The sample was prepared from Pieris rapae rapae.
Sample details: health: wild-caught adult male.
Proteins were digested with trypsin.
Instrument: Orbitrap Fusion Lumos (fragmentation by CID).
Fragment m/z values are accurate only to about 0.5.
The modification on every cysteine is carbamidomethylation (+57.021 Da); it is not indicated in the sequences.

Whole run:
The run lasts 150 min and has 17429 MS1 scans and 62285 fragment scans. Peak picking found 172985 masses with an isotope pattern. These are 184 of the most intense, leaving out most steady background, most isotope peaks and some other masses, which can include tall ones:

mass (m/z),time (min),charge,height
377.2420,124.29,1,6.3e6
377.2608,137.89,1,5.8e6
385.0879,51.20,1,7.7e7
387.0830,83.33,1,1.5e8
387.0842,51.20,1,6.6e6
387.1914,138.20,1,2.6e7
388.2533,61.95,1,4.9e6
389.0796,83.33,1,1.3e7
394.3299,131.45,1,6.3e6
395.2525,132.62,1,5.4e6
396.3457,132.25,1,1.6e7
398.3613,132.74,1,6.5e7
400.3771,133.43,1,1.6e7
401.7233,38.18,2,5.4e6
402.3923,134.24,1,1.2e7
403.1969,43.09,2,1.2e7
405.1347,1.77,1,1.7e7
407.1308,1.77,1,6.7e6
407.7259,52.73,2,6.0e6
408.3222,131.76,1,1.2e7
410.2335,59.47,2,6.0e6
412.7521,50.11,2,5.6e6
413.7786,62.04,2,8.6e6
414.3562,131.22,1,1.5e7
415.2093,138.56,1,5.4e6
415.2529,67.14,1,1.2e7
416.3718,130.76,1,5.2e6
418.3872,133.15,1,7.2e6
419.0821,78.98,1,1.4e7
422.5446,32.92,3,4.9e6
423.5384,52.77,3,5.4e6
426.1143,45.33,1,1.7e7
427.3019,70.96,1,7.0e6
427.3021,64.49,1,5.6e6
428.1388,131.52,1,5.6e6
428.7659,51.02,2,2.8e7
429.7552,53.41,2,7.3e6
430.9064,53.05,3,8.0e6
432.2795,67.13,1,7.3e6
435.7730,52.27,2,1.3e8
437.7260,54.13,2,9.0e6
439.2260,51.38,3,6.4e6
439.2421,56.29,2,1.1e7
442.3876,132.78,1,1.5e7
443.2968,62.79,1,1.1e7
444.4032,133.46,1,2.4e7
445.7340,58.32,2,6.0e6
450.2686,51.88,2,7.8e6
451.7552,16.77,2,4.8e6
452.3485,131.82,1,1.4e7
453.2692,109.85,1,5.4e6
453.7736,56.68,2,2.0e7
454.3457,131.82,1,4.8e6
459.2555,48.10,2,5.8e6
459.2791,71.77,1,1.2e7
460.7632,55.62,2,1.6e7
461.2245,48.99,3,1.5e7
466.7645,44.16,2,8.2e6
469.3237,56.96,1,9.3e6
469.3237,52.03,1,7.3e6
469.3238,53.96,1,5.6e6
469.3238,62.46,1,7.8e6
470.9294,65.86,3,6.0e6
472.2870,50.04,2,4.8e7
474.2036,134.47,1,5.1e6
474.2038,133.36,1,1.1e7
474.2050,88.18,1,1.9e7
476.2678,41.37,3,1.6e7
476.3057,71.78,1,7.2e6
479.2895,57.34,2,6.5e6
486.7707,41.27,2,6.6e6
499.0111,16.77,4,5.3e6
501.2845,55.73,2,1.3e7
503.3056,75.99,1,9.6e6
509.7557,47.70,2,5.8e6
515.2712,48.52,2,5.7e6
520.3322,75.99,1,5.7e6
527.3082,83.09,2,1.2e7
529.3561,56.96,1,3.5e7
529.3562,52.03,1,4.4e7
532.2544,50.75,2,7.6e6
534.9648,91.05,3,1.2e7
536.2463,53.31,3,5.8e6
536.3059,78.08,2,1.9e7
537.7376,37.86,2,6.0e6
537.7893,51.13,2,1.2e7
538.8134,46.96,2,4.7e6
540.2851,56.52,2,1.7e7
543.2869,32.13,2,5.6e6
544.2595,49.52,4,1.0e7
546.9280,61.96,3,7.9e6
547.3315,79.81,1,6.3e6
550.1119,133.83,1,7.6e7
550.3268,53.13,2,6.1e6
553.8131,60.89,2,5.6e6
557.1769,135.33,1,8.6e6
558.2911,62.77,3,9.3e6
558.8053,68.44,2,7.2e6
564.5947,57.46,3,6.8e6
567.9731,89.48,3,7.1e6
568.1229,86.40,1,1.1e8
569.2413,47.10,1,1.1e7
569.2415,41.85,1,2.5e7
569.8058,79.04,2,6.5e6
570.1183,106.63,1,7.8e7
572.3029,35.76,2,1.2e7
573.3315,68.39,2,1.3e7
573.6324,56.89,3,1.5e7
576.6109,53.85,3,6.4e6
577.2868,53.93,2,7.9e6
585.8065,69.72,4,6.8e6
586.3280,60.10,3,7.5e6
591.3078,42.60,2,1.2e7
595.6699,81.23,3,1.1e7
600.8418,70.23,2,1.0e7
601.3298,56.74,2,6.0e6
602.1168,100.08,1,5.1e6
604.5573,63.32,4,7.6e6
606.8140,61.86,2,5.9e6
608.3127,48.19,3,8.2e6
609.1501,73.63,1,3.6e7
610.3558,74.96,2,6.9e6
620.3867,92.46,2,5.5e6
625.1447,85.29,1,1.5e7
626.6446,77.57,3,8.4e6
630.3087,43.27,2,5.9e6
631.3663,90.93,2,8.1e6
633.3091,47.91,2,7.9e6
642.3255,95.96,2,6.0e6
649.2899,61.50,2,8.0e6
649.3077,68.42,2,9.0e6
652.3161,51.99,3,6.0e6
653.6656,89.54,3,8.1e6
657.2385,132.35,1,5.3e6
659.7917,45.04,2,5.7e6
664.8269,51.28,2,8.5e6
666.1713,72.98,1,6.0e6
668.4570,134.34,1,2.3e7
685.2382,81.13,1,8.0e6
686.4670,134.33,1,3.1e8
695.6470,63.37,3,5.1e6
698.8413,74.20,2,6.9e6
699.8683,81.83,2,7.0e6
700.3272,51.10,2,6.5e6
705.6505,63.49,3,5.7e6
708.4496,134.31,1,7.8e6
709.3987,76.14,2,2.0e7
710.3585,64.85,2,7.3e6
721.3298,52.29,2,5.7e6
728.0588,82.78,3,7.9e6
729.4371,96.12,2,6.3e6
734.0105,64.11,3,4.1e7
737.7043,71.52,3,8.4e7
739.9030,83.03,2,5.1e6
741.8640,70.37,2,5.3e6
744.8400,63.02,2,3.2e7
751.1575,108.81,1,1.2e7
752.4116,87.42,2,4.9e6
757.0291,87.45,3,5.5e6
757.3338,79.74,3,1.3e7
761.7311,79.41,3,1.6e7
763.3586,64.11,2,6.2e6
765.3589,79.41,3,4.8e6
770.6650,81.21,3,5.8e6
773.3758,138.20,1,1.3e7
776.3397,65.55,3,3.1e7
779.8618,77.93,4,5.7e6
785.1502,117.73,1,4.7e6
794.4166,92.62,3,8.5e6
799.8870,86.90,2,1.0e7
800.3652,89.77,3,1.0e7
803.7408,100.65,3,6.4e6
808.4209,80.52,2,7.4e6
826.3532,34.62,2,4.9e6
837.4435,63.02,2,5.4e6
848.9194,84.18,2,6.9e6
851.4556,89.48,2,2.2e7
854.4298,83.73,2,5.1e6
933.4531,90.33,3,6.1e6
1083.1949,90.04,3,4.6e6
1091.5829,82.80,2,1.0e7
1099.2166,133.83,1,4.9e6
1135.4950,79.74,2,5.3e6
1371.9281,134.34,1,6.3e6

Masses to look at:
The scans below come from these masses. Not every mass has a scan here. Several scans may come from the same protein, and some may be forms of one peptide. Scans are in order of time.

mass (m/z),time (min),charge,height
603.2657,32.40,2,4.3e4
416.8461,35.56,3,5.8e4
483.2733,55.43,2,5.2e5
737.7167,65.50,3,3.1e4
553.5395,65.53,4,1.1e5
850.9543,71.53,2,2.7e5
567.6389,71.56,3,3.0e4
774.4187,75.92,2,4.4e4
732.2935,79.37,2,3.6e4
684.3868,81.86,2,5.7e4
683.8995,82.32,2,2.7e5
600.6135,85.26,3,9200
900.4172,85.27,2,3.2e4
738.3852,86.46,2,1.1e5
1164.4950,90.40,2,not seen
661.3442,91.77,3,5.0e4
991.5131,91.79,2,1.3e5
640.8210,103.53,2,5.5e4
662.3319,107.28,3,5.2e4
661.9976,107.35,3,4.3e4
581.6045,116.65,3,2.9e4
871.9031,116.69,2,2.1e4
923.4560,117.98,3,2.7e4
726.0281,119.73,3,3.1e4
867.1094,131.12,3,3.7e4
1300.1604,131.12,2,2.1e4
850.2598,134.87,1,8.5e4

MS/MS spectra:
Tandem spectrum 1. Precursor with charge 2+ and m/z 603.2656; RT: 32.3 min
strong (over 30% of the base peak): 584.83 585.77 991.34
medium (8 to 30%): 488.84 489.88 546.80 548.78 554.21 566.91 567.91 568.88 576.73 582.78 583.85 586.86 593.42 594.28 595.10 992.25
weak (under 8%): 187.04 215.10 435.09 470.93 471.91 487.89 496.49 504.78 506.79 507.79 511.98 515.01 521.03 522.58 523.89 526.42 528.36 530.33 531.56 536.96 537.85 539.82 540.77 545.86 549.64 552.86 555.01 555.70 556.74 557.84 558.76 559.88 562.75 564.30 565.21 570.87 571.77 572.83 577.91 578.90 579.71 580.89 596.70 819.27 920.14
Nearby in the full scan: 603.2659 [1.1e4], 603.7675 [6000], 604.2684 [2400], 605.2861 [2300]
Suggested sequence: TIADEENEER
Reliability: fairly high, 90%
From: H(+)-transporting two-sector ATPase (PIBRA_LOCUS1817, A0A9P0X4H3, Pieris brassicae)
Assignments:
991.34: y8
594.28: prec-H2O^2
992.25: y8+i
546.80: y4
920.14: y7
187.04: a2
215.10: b2
511.98: b5-H2O

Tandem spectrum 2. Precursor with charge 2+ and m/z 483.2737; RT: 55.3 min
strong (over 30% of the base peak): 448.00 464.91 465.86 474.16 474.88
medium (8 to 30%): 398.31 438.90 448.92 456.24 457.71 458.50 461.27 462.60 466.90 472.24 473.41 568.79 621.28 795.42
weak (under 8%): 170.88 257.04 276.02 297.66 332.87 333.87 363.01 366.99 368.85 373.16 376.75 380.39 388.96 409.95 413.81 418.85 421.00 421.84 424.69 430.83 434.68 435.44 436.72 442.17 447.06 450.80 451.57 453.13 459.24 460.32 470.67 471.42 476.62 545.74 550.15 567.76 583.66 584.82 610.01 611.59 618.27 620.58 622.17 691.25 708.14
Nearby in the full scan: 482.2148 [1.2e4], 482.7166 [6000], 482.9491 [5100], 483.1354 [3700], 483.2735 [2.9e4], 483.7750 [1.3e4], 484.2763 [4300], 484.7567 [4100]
Suggested sequence: LGSSFTVVR
Reliability: fairly high, 95%
From: Serine protease like protein (A0A220K8P6, Pieris rapae)
Assignments:
456.24: y4-H2O
621.28: y5
795.42: y7
398.31: y7^2
622.17: y5+i
373.16: y3

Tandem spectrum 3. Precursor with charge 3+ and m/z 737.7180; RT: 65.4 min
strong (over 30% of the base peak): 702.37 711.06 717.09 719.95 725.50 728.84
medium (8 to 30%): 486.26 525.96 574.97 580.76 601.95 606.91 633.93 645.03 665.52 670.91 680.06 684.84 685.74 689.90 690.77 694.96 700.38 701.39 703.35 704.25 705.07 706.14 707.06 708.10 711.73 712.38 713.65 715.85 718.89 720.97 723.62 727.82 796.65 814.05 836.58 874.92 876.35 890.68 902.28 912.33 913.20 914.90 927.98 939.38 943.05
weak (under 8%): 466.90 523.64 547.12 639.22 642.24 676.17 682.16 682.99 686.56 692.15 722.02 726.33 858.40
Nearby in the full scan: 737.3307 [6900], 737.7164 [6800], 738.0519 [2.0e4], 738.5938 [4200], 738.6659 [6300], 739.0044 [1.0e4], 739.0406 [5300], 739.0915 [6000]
Suggested sequence: TGSHITGGDLYGIVHENTLVK
Reliability: fairly high, 90%
From: a variant or close relative of H(+)-transporting two-sector ATPase (PIBRA_LOCUS1817, A0A9P0X4H3, Pieris brassicae)
Assignments:
914.90: y17^2
876.35: b17^2
939.38: b10 or y8
858.40: y16^2

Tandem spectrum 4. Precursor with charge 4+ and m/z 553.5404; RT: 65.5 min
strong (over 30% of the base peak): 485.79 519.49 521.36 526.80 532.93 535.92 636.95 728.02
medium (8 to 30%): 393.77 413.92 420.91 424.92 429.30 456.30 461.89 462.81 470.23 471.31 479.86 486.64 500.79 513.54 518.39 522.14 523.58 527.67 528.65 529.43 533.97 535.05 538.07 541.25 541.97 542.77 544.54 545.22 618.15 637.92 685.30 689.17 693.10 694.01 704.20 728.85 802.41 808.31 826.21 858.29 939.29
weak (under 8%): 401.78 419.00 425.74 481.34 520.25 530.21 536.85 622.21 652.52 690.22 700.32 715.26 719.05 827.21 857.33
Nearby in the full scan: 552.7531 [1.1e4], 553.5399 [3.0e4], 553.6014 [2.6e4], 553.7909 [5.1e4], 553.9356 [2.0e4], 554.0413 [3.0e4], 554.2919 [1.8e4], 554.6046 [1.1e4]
Suggested sequence: TGSHITGGDLYGIVHENTLVK
Reliability: high, 99%
From: a variant or close relative of H(+)-transporting two-sector ATPase (PIBRA_LOCUS1817, A0A9P0X4H3, Pieris brassicae)
Assignments:
636.95: y11^2 or b13^2
526.80: y9^2
470.23: b10^2 or y8^2
939.29: b10 or y8
420.91: y7^2
413.92: b9^2
808.31: b9-H2O or y15^2

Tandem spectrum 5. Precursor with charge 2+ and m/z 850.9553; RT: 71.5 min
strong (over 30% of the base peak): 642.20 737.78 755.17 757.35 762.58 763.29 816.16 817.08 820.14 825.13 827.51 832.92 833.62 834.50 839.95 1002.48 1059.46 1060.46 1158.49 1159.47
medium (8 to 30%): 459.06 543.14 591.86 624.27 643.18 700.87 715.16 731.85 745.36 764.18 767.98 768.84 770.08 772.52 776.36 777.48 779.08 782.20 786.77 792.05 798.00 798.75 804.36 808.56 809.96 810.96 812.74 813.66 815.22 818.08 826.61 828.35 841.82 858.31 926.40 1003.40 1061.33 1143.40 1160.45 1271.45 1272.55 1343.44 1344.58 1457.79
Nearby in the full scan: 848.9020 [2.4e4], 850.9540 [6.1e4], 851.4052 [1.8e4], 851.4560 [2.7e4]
Suggested sequence: TSIQIVGDDLTVTNPK
Reliability: high, 99%
From: Enolase (F0UYI6, Pieris rapae)
Assignments:
1059.46: y10
1158.49: y11
1159.47: y11+i
1002.48: y9
757.35: y14^2
642.20: b6
1271.45: y12
1457.79: b14
624.27: b6-H2O
1003.40: y9+i
772.52: y7
1343.44: b13
543.14: b5
841.82: prec-H2O^2
459.06: y4
1344.58: b13+i
1272.55: y12+i
643.18: b6+i
1143.40: b11

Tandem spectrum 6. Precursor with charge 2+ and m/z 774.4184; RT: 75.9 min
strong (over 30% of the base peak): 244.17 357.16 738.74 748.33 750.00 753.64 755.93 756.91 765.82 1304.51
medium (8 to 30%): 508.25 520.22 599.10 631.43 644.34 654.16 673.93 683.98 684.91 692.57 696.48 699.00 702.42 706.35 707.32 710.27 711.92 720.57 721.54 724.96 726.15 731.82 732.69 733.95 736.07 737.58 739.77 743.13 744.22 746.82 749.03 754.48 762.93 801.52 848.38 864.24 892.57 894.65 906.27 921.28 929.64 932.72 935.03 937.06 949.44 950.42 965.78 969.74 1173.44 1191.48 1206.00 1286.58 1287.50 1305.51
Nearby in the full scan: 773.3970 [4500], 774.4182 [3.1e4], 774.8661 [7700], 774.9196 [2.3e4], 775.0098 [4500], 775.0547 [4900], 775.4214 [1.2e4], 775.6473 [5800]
Suggested sequence: EINELTQSIYIPK
Reliability: high, 99%
From: H(+)-transporting two-sector ATPase (PIBRA_LOCUS1817, A0A9P0X4H3, Pieris brassicae)
Assignments:
244.17: y2
1304.51: b11
357.16: y3 or b3
949.44: y8
520.22: y4
1286.58: b11-H2O
720.57: y6
1287.50: b11-H2O+i
1191.48: y10 or b10
848.38: y7
950.42: y8+i
599.10: b5
1173.44: b10-H2O or y10-H2O

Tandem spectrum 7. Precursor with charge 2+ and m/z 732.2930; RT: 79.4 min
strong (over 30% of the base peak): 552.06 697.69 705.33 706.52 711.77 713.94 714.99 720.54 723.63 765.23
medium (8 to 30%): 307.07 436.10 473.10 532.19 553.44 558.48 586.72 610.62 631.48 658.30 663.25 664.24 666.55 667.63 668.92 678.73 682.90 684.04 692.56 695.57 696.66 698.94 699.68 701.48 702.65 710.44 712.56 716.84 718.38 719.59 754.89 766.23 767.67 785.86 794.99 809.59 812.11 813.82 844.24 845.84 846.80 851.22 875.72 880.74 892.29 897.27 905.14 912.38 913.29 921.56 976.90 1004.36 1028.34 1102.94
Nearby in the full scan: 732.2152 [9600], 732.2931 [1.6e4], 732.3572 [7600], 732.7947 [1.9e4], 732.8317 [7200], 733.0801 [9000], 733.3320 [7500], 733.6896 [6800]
Suggested sequence: (+42.01)-CDYAFSEIECK
Reliability: fairly high, 90%
From: NADH dehydrogenase [ubiquinone] 1 beta subcomplex subunit 4 (PIBRA_LOCUS13525, A0A9P0XKQ6, Pieris brassicae)
Assignments:
723.63: prec-H2O^2
765.23: y6
552.06: b4
766.23: y6+i
912.38: y7
532.19: y4-NH3
436.10: y3
1028.34: b8
307.07: y2
631.48: y10^2
897.27: b7-H2O

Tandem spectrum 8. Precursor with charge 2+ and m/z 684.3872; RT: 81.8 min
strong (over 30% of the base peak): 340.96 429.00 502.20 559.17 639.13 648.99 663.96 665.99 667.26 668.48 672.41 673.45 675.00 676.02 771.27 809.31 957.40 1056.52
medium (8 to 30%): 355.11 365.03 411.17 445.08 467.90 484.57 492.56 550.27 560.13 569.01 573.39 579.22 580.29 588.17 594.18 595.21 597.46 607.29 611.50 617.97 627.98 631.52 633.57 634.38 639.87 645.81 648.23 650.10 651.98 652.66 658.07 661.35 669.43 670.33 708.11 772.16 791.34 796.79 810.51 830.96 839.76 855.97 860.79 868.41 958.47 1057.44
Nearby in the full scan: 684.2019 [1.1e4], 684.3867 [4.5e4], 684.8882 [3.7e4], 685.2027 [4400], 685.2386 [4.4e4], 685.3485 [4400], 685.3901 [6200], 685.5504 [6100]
Suggested sequence: TPIVWVLGGPGSGK
Reliability: high, 99%
From: adenylate kinase (A0A220K8L6, Pieris rapae)
Assignments:
559.17: y7
957.40: y10
675.00: prec-H2O^2
672.41: y8
809.31: b7
771.27: y9
502.20: y6
1056.52: y11
673.45: y8+i
1057.44: y11+i
579.22: b5-H2O
958.47: y10+i
810.51: b7+i
445.08: y5
411.17: b4
791.34: b7-H2O
560.13: y7+i

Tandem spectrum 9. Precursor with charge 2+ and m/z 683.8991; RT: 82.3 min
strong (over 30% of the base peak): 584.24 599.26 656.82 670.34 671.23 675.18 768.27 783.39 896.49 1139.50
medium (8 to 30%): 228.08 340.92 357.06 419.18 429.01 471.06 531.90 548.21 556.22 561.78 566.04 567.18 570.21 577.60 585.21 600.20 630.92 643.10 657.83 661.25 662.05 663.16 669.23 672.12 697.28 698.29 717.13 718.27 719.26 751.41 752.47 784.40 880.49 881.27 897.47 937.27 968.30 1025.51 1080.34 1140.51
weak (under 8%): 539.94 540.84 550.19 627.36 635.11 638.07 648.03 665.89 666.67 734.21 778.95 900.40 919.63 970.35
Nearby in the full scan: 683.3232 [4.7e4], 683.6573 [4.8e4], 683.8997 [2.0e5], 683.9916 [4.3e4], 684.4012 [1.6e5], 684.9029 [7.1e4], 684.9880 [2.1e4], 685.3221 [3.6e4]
Suggested sequence: NINEIIAPELLK
Reliability: high, 99%
From: Enolase (F0UYI6, Pieris rapae)
Assignments:
670.34: y6
783.39: y7
584.24: b5
599.26: y5
1139.50: y10
768.27: b7
671.23: y6+i
896.49: y8
675.18: prec-H2O^2
784.40: y7+i
471.06: b4
1140.51: y10+i
697.28: b6
567.18: b5-NH3
585.21: b5+i
1025.51: y9
556.22: a5
600.20: y5+i
570.21: y10^2
698.29: b6+i
897.47: y8+i
228.08: b2

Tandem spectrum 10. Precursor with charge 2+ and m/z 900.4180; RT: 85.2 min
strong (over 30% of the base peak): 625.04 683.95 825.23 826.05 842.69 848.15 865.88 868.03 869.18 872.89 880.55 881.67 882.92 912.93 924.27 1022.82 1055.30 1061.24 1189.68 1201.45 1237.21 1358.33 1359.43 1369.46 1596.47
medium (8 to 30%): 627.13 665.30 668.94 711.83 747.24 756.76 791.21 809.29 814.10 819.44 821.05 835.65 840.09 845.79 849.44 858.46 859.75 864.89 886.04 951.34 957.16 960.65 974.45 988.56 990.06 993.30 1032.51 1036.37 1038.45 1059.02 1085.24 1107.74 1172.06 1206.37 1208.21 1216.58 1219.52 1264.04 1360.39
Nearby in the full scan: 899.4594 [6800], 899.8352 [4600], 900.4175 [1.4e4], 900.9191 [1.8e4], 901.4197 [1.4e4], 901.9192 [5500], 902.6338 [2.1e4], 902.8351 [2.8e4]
Suggested sequence: DNLVSDTMVCAYNIGK
Reliability: high, 99%
From: Serine protease like protein (A0A220K8P6, Pieris rapae)
Assignments:
825.23: y7
842.69: y15^2
924.27: y8
1358.33: y12
1369.46: b12
826.05: y7+i
1596.47: b14
1055.30: y9
627.13: b6-NH3
665.30: y6
1206.37: b11

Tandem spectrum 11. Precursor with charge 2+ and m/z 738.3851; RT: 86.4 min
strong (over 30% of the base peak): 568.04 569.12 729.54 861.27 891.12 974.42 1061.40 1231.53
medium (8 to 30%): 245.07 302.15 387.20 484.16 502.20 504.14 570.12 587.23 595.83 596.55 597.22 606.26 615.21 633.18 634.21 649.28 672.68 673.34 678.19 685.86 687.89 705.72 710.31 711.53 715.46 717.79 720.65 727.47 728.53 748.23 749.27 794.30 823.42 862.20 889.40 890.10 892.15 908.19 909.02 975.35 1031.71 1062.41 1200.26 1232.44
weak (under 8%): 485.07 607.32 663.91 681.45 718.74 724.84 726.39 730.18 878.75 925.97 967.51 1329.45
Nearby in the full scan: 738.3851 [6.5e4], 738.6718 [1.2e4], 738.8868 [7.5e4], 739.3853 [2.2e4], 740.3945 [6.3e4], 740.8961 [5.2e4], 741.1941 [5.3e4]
Suggested sequence: MLGISLIDEEVEK
Reliability: high, 99%
From: Uncharacterized protein (PMACD_LOCUS1105, A0A821LY15, Pieris macdunnoughi)
Assignments:
861.27: y7
1061.40: y9
729.54: prec-H2O^2
1231.53: y11
974.42: y8
862.20: y7+i
1062.41: y9+i
748.23: y6
597.22: b6-H2O
484.16: b5-H2O
1232.44: y11+i
710.31: b7-H2O
302.15: b3
615.21: b6
975.35: y8+i
504.14: y4
587.23: a6
672.68: y12^2
387.20: a4
245.07: b2
633.18: y5
502.20: b5
485.07: b5-H2O+i
1329.45: b12
663.91: y12-H2O^2
730.18: y6-H2O

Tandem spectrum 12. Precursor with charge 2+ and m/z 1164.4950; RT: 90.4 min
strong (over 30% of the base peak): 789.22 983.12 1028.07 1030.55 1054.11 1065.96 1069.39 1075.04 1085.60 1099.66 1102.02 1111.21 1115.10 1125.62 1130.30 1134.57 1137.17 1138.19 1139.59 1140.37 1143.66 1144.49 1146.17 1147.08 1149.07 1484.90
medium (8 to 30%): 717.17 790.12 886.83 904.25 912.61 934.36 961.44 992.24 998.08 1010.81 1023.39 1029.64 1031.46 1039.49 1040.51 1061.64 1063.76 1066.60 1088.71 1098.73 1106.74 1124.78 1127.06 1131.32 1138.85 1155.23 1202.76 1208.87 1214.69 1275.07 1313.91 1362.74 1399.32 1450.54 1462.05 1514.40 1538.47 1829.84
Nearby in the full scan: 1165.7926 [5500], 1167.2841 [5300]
Suggested sequence: none found

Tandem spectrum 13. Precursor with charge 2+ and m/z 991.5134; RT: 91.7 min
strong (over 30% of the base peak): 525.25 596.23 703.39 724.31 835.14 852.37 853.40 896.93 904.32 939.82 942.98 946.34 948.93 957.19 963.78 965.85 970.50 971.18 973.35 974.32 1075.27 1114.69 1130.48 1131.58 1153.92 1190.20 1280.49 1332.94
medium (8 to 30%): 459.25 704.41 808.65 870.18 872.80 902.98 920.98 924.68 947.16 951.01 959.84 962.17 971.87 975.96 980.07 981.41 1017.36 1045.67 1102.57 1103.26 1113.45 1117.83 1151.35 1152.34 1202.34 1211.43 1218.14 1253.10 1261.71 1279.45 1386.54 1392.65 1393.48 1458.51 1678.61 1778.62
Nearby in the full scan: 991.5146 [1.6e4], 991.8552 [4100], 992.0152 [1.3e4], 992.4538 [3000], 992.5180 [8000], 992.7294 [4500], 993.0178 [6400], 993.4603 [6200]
Suggested sequence: EALYLIQDAIQQAGYTGK
Reliability: high, 99%
From: Enolase (F0UYI6, Pieris rapae)
Assignments:
852.37: y8
525.25: y5
724.31: y7
946.34: b8
1130.48: b10
596.23: y6
703.39: b6
835.14: y15^2
459.25: b4-H2O
1279.45: y12
1386.54: b12
1102.57: a10
1113.45: b10-NH3
1017.36: b9
1392.65: y13
704.41: b6+i
947.16: b8+i

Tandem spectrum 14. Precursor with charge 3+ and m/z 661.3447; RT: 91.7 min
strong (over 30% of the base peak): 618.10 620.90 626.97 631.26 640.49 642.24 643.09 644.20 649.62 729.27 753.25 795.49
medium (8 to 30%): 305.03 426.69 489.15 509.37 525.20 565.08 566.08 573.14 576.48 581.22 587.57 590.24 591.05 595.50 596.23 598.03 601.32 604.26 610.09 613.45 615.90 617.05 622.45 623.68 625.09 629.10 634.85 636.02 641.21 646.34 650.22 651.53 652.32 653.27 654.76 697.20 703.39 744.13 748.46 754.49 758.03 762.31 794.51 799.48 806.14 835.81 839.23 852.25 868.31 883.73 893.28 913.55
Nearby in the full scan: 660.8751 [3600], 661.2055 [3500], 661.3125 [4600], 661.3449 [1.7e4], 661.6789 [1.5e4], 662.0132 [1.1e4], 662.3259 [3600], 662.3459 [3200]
The same neutral mass as scan 13, in a different charge state and at about the same time. Recurring here: that scan's b6, y5, y6 and y8.
Suggested sequence: EALYLIQDAIQQAGYTGK
Reliability: fairly high, 90%
From: Enolase (F0UYI6, Pieris rapae)
Assignments:
753.25: y14^2
640.49: y12^2
620.90: b11-H2O^2
729.27: b13^2
566.08: b10^2
758.03: b14^2
576.48: y11^2
509.37: b9^2
525.20: y5
697.20: y13^2
703.39: b6
590.24: b5
852.25: y8
596.23: y6
305.03: y3

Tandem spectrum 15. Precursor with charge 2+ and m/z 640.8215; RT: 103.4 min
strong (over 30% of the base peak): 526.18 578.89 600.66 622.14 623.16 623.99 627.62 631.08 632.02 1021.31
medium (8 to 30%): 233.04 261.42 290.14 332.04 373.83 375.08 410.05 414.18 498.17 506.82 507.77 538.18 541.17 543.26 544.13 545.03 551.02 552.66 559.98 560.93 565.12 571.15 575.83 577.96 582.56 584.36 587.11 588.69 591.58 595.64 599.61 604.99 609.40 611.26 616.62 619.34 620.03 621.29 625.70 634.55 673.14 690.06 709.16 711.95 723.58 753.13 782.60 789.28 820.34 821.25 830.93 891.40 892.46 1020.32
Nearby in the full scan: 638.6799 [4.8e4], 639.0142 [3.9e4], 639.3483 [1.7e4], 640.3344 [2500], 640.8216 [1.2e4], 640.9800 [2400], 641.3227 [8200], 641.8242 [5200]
Suggested sequence: LFEAFFMTFK
Reliability: fairly high, 90%
From: Uncharacterized protein (PMACD_LOCUS1105, A0A821LY15, Pieris macdunnoughi)
Assignments:
526.18: y4
891.40: y7
1020.32: y8
820.34: y6
673.14: y5
233.04: a2
584.36: y9^2
892.46: y7+i
821.25: y6+i

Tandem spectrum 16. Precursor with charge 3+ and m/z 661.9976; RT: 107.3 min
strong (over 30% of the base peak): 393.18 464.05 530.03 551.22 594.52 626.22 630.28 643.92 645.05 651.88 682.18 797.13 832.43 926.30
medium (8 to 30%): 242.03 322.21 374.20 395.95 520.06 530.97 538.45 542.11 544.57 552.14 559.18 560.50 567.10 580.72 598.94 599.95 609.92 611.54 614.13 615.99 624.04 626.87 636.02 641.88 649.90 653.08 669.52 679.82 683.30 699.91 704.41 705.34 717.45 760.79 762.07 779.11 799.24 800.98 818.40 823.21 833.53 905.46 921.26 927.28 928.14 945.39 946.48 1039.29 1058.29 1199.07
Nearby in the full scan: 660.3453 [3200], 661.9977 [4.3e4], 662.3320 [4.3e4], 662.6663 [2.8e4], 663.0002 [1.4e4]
Suggested sequence: IKADFEQLLEDMSAAFR
Reliability: high, 99%
From: H(+)-transporting two-sector ATPase (PIBRA_LOCUS1817, A0A9P0X4H3, Pieris brassicae)
Assignments:
651.88: b11^2
464.05: y4 or y8^2
551.22: y5
594.52: b10^2
682.18: y6
797.13: y7
926.30: y8
530.03: b9^2
393.18: y3
717.45: b12^2
552.14: y5+i
760.79: b13^2
927.28: y8+i
905.46: b16^2
322.21: y2
520.06: y9^2
242.03: b2
704.41: b6
945.39: b8
1039.29: y9
683.30: y6+i

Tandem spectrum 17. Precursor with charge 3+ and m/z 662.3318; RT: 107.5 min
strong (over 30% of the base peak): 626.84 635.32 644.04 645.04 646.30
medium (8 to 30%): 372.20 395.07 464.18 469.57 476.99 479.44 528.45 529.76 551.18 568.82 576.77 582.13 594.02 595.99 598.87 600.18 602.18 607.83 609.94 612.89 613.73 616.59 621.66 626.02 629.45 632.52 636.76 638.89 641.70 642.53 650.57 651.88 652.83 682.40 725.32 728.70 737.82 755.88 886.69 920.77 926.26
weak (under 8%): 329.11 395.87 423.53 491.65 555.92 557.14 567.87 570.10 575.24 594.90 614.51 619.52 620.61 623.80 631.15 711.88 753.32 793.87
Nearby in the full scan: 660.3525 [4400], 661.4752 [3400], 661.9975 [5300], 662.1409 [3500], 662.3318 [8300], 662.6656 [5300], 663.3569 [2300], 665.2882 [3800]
Suggested sequence: IKADFEQLLEDMSAAFR as its M+1 isotope
Reliability: low, 55%
From: H(+)-transporting two-sector ATPase (PIBRA_LOCUS1817, A0A9P0X4H3, Pieris brassicae), if the peptide is right
Assignments:
651.88: b11^2
551.18: y5
464.18: y4
576.77: y10^2
682.40: y6
529.76: b9^2
926.26: y8
567.87: y10-H2O^2
575.24: b5

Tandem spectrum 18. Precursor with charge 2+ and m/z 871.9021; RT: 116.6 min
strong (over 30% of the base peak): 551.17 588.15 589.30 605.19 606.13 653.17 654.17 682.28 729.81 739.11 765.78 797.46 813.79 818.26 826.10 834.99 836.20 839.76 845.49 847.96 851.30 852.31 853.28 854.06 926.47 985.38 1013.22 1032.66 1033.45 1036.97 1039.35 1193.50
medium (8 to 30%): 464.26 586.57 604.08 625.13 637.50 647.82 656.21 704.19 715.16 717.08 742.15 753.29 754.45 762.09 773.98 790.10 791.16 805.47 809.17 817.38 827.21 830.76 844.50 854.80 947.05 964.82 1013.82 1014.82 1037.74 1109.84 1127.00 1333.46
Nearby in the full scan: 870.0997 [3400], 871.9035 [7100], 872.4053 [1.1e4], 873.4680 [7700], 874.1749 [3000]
Relative to scan 16, this peptide measures about 241.18 Da lighter. Shared peaks include scan 16's y5, y6, y7, y8 and y9. Moved by the same mass: scan 16's b8 to 704.19 (b6 here).
Suggested sequence: ADFEQLLEDMSAAFR
Reliability: fairly high, 90%
From: H(+)-transporting two-sector ATPase (PIBRA_LOCUS1817, A0A9P0X4H3, Pieris brassicae)
Assignments:
797.46: y7
1039.35: y9
926.47: y8
551.17: y5
682.28: y6
704.19: b6
464.26: y4
817.38: b7
1333.46: b12-NH3

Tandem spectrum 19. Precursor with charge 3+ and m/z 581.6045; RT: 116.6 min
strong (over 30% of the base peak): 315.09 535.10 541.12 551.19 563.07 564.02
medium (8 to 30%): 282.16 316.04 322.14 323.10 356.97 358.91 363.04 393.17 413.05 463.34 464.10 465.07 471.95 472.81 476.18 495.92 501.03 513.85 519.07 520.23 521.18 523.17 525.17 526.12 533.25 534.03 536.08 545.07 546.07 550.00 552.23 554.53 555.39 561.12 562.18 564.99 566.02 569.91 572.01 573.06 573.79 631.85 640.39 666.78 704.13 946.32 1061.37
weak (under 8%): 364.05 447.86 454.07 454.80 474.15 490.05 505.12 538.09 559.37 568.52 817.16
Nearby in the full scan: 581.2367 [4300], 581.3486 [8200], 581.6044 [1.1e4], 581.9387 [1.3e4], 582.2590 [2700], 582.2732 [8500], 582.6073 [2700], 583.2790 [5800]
The same neutral mass as scan 18, at another charge and at about the same time. Recurring here: that scan's b6, b7 and y5.
Suggested sequence: ADFEQLLEDMSAAFR
Reliability: high, 99%
From: H(+)-transporting two-sector ATPase (PIBRA_LOCUS1817, A0A9P0X4H3, Pieris brassicae)
Assignments:
551.19: y5
520.23: y9^2
464.10: y4 or y8^2
322.14: y2
640.39: b11^2
393.17: y3
552.23: y5+i
704.13: b6
1061.37: b9
946.32: b8
533.25: y5-H2O
817.16: b7
474.15: b8^2
454.80: y8-H2O^2

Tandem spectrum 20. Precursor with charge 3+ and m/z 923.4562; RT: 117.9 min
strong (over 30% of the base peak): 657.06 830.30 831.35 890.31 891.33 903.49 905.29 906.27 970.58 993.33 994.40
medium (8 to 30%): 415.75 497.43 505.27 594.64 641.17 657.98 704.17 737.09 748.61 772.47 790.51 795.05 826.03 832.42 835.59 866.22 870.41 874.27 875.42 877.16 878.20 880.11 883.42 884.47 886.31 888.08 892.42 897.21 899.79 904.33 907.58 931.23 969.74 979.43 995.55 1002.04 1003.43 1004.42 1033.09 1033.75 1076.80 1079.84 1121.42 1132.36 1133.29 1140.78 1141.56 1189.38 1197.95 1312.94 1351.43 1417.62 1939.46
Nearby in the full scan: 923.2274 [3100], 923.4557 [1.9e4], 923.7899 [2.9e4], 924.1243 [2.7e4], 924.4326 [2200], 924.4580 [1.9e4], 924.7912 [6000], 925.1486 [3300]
Suggested sequence: LQDIYAWLWDLETQYPEVMQVK
Reliability: fairly high, 90%
From: Peptidase M14 domain-containing protein (PIBRA_LOCUS13713, A0A9P0TUL2, Pieris brassicae)
Assignments:
830.30: y7
890.31: b7
831.35: y7+i
993.33: y8
891.33: b7+i
1189.38: b9
790.51: y13^2
969.74: b15^2
883.42: y14^2
1033.09: y16^2
505.27: y4
497.43: y8^2
1003.43: b8
704.17: b6
415.75: y7^2
1351.43: y11
1121.42: y9
1132.36: b18^2
1417.62: b11

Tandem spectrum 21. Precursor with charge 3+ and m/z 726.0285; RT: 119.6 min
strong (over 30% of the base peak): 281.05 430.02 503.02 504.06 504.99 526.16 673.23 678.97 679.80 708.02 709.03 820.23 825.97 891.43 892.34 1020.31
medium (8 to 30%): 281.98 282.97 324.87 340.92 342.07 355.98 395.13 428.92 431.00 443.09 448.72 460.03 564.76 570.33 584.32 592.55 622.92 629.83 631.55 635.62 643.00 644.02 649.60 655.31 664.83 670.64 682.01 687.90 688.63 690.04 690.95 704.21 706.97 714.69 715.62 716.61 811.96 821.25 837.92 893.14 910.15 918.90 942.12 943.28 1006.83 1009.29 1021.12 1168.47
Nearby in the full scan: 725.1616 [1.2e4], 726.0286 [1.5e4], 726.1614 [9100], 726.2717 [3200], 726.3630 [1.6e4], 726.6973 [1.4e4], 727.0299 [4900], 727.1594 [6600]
Compared with scan 15, the neutral mass is about 895.44 Da heavier. Shared peaks include scan 15's y4, y5, y6, y8 and y9^2.
Suggested sequence: NPEQLADKLFEAFFMTFK
Reliability: high, 99%
From: Uncharacterized protein (PMACD_LOCUS1105, A0A821LY15, Pieris macdunnoughi)
Assignments:
678.97: b12^2
891.43: y7 or b15^2
504.99: b9^2
673.23: y5
820.23: y6
825.97: b14^2
1020.31: y8
526.16: y4
584.32: y9^2
942.12: b16^2
448.72: b8^2
655.31: y5-H2O
1021.12: y8+i
340.92: b3
918.90: y15^2
395.13: y3
1009.29: b9
821.25: y6+i

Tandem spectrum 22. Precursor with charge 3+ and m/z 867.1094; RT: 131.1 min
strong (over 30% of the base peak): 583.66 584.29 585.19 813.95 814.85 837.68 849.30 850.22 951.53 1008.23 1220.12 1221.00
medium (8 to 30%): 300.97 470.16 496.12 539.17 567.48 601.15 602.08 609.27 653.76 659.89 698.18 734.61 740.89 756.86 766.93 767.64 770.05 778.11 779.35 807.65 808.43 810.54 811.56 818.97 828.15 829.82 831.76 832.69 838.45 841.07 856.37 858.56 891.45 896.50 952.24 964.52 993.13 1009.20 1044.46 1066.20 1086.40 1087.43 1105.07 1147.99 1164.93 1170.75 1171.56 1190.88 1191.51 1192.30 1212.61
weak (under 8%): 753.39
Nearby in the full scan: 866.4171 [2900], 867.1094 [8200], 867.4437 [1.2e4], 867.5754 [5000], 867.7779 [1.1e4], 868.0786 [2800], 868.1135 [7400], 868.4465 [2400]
Suggested sequence: INAEDSVDSIFNQVQQILDPLVAA
Reliability: fairly high, 90%
From: adenylate kinase (A0A220K8L6, Pieris rapae)
Assignments:
1220.12: b22^2
1008.23: b18^2
951.53: b17^2
585.19: y6
1170.75: b21^2
811.56: y8
1044.46: b10
766.93: b14^2
470.16: y5
1191.51: b11

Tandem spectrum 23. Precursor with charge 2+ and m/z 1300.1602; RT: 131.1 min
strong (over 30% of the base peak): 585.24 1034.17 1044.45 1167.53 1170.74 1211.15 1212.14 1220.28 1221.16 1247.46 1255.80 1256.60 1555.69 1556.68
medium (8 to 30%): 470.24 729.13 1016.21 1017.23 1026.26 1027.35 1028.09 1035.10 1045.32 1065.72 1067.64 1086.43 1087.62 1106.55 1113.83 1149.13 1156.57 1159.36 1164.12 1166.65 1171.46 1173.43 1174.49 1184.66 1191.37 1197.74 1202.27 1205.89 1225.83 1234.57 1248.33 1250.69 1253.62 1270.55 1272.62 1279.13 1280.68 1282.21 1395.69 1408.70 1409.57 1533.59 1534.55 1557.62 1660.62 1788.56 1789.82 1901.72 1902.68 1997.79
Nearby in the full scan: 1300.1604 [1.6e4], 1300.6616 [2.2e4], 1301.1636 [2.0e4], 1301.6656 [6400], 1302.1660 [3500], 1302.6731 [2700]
The same neutral mass as scan 22, at another charge and at about the same time. Recurring here: that scan's b10, b11, y5 and y6.
Suggested sequence: INAEDSVDSIFNQVQQILDPLVAA
Reliability: fairly high, 90%
From: adenylate kinase (A0A220K8L6, Pieris rapae)
Assignments:
1555.69: y14
1556.68: y14+i
1044.45: b10
585.24: y6
1191.37: b11
470.24: y5
1027.35: b10-NH3
1166.65: y11
1173.43: b11-H2O
1045.32: b10+i
1408.70: y13
1409.57: y13+i
1067.64: y10
729.13: b7
1660.62: b15
1901.72: b17

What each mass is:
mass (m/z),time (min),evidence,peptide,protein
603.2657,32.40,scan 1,TIADEENEER,H(+)-transporting two-sector ATPase (A0A9P0X4H3)
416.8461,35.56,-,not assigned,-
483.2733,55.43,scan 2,LGSSFTVVR,Serine protease like protein (A0A220K8P6)
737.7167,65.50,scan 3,TGSHITGGDLYGIVHENTLVK,a variant or close relative of H(+)-transporting two-sector ATPase (A0A9P0X4H3)
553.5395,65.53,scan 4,TGSHITGGDLYGIVHENTLVK,a variant or close relative of H(+)-transporting two-sector ATPase (A0A9P0X4H3)
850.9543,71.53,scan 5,TSIQIVGDDLTVTNPK,Enolase (F0UYI6)
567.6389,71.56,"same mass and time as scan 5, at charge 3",TSIQIVGDDLTVTNPK,Enolase (F0UYI6)
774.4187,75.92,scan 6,EINELTQSIYIPK,H(+)-transporting two-sector ATPase (A0A9P0X4H3)
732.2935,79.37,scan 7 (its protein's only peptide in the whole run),(+42.01)-CDYAFSEIECK,NADH dehydrogenase [ubiquinone] 1 beta subcomplex subunit 4 (A0A9P0XKQ6) (rests on one peptide)
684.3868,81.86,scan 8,TPIVWVLGGPGSGK,adenylate kinase (A0A220K8L6)
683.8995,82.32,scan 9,NINEIIAPELLK,Enolase (F0UYI6)
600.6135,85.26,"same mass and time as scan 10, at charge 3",DNLVSDTMVCAYNIGK,Serine protease like protein (A0A220K8P6)
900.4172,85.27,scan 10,DNLVSDTMVCAYNIGK,Serine protease like protein (A0A220K8P6)
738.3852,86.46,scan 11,MLGISLIDEEVEK,Uncharacterized protein (A0A821LY15)
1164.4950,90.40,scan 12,not assigned,-
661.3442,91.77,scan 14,EALYLIQDAIQQAGYTGK,Enolase (F0UYI6)
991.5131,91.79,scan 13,EALYLIQDAIQQAGYTGK,Enolase (F0UYI6)
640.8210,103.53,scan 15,LFEAFFMTFK,Uncharacterized protein (A0A821LY15)
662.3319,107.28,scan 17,IKADFEQLLEDMSAAFR as its M+1 isotope (uncertain),"H(+)-transporting two-sector ATPase (A0A9P0X4H3), if the peptide is right"
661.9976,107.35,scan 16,IKADFEQLLEDMSAAFR,H(+)-transporting two-sector ATPase (A0A9P0X4H3)
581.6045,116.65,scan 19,ADFEQLLEDMSAAFR,H(+)-transporting two-sector ATPase (A0A9P0X4H3)
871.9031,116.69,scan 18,ADFEQLLEDMSAAFR,H(+)-transporting two-sector ATPase (A0A9P0X4H3)
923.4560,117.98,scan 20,LQDIYAWLWDLETQYPEVMQVK,Peptidase M14 domain-containing protein (A0A9P0TUL2)
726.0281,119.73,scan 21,NPEQLADKLFEAFFMTFK,Uncharacterized protein (A0A821LY15)
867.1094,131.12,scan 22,INAEDSVDSIFNQVQQILDPLVAA,adenylate kinase (A0A220K8L6)
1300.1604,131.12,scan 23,INAEDSVDSIFNQVQQILDPLVAA,adenylate kinase (A0A220K8L6)
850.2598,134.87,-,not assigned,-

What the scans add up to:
- Scans 1, 3, 4, 6, 16, 18 and 19: 5 peptides of H(+)-transporting two-sector ATPase (PIBRA_LOCUS1817, A0A9P0X4H3, Pieris brassicae) or of its close relatives. Scan 17 may belong here too.
- Scans 2 and 10: 2 peptides of Serine protease like protein (A0A220K8P6, Pieris rapae). These scans cover residues 134-142 and 235-250 of its 315 residues.
- Scans 5, 9, 13 and 14: 3 peptides of Enolase (F0UYI6, Pieris rapae). These scans cover residues 68-79, 222-239 and 312-327 of its 433 residues.
- Scans 8, 22 and 23: 2 peptides of adenylate kinase (A0A220K8L6, Pieris rapae). These scans cover residues 9-22 and 172-195 of its 195 residues.
- Scans 11, 15 and 21: 3 peptides of Uncharacterized protein (PMACD_LOCUS1105, A0A821LY15, Pieris macdunnoughi). These scans cover residues 173-190 and 334-346 of its 434 residues.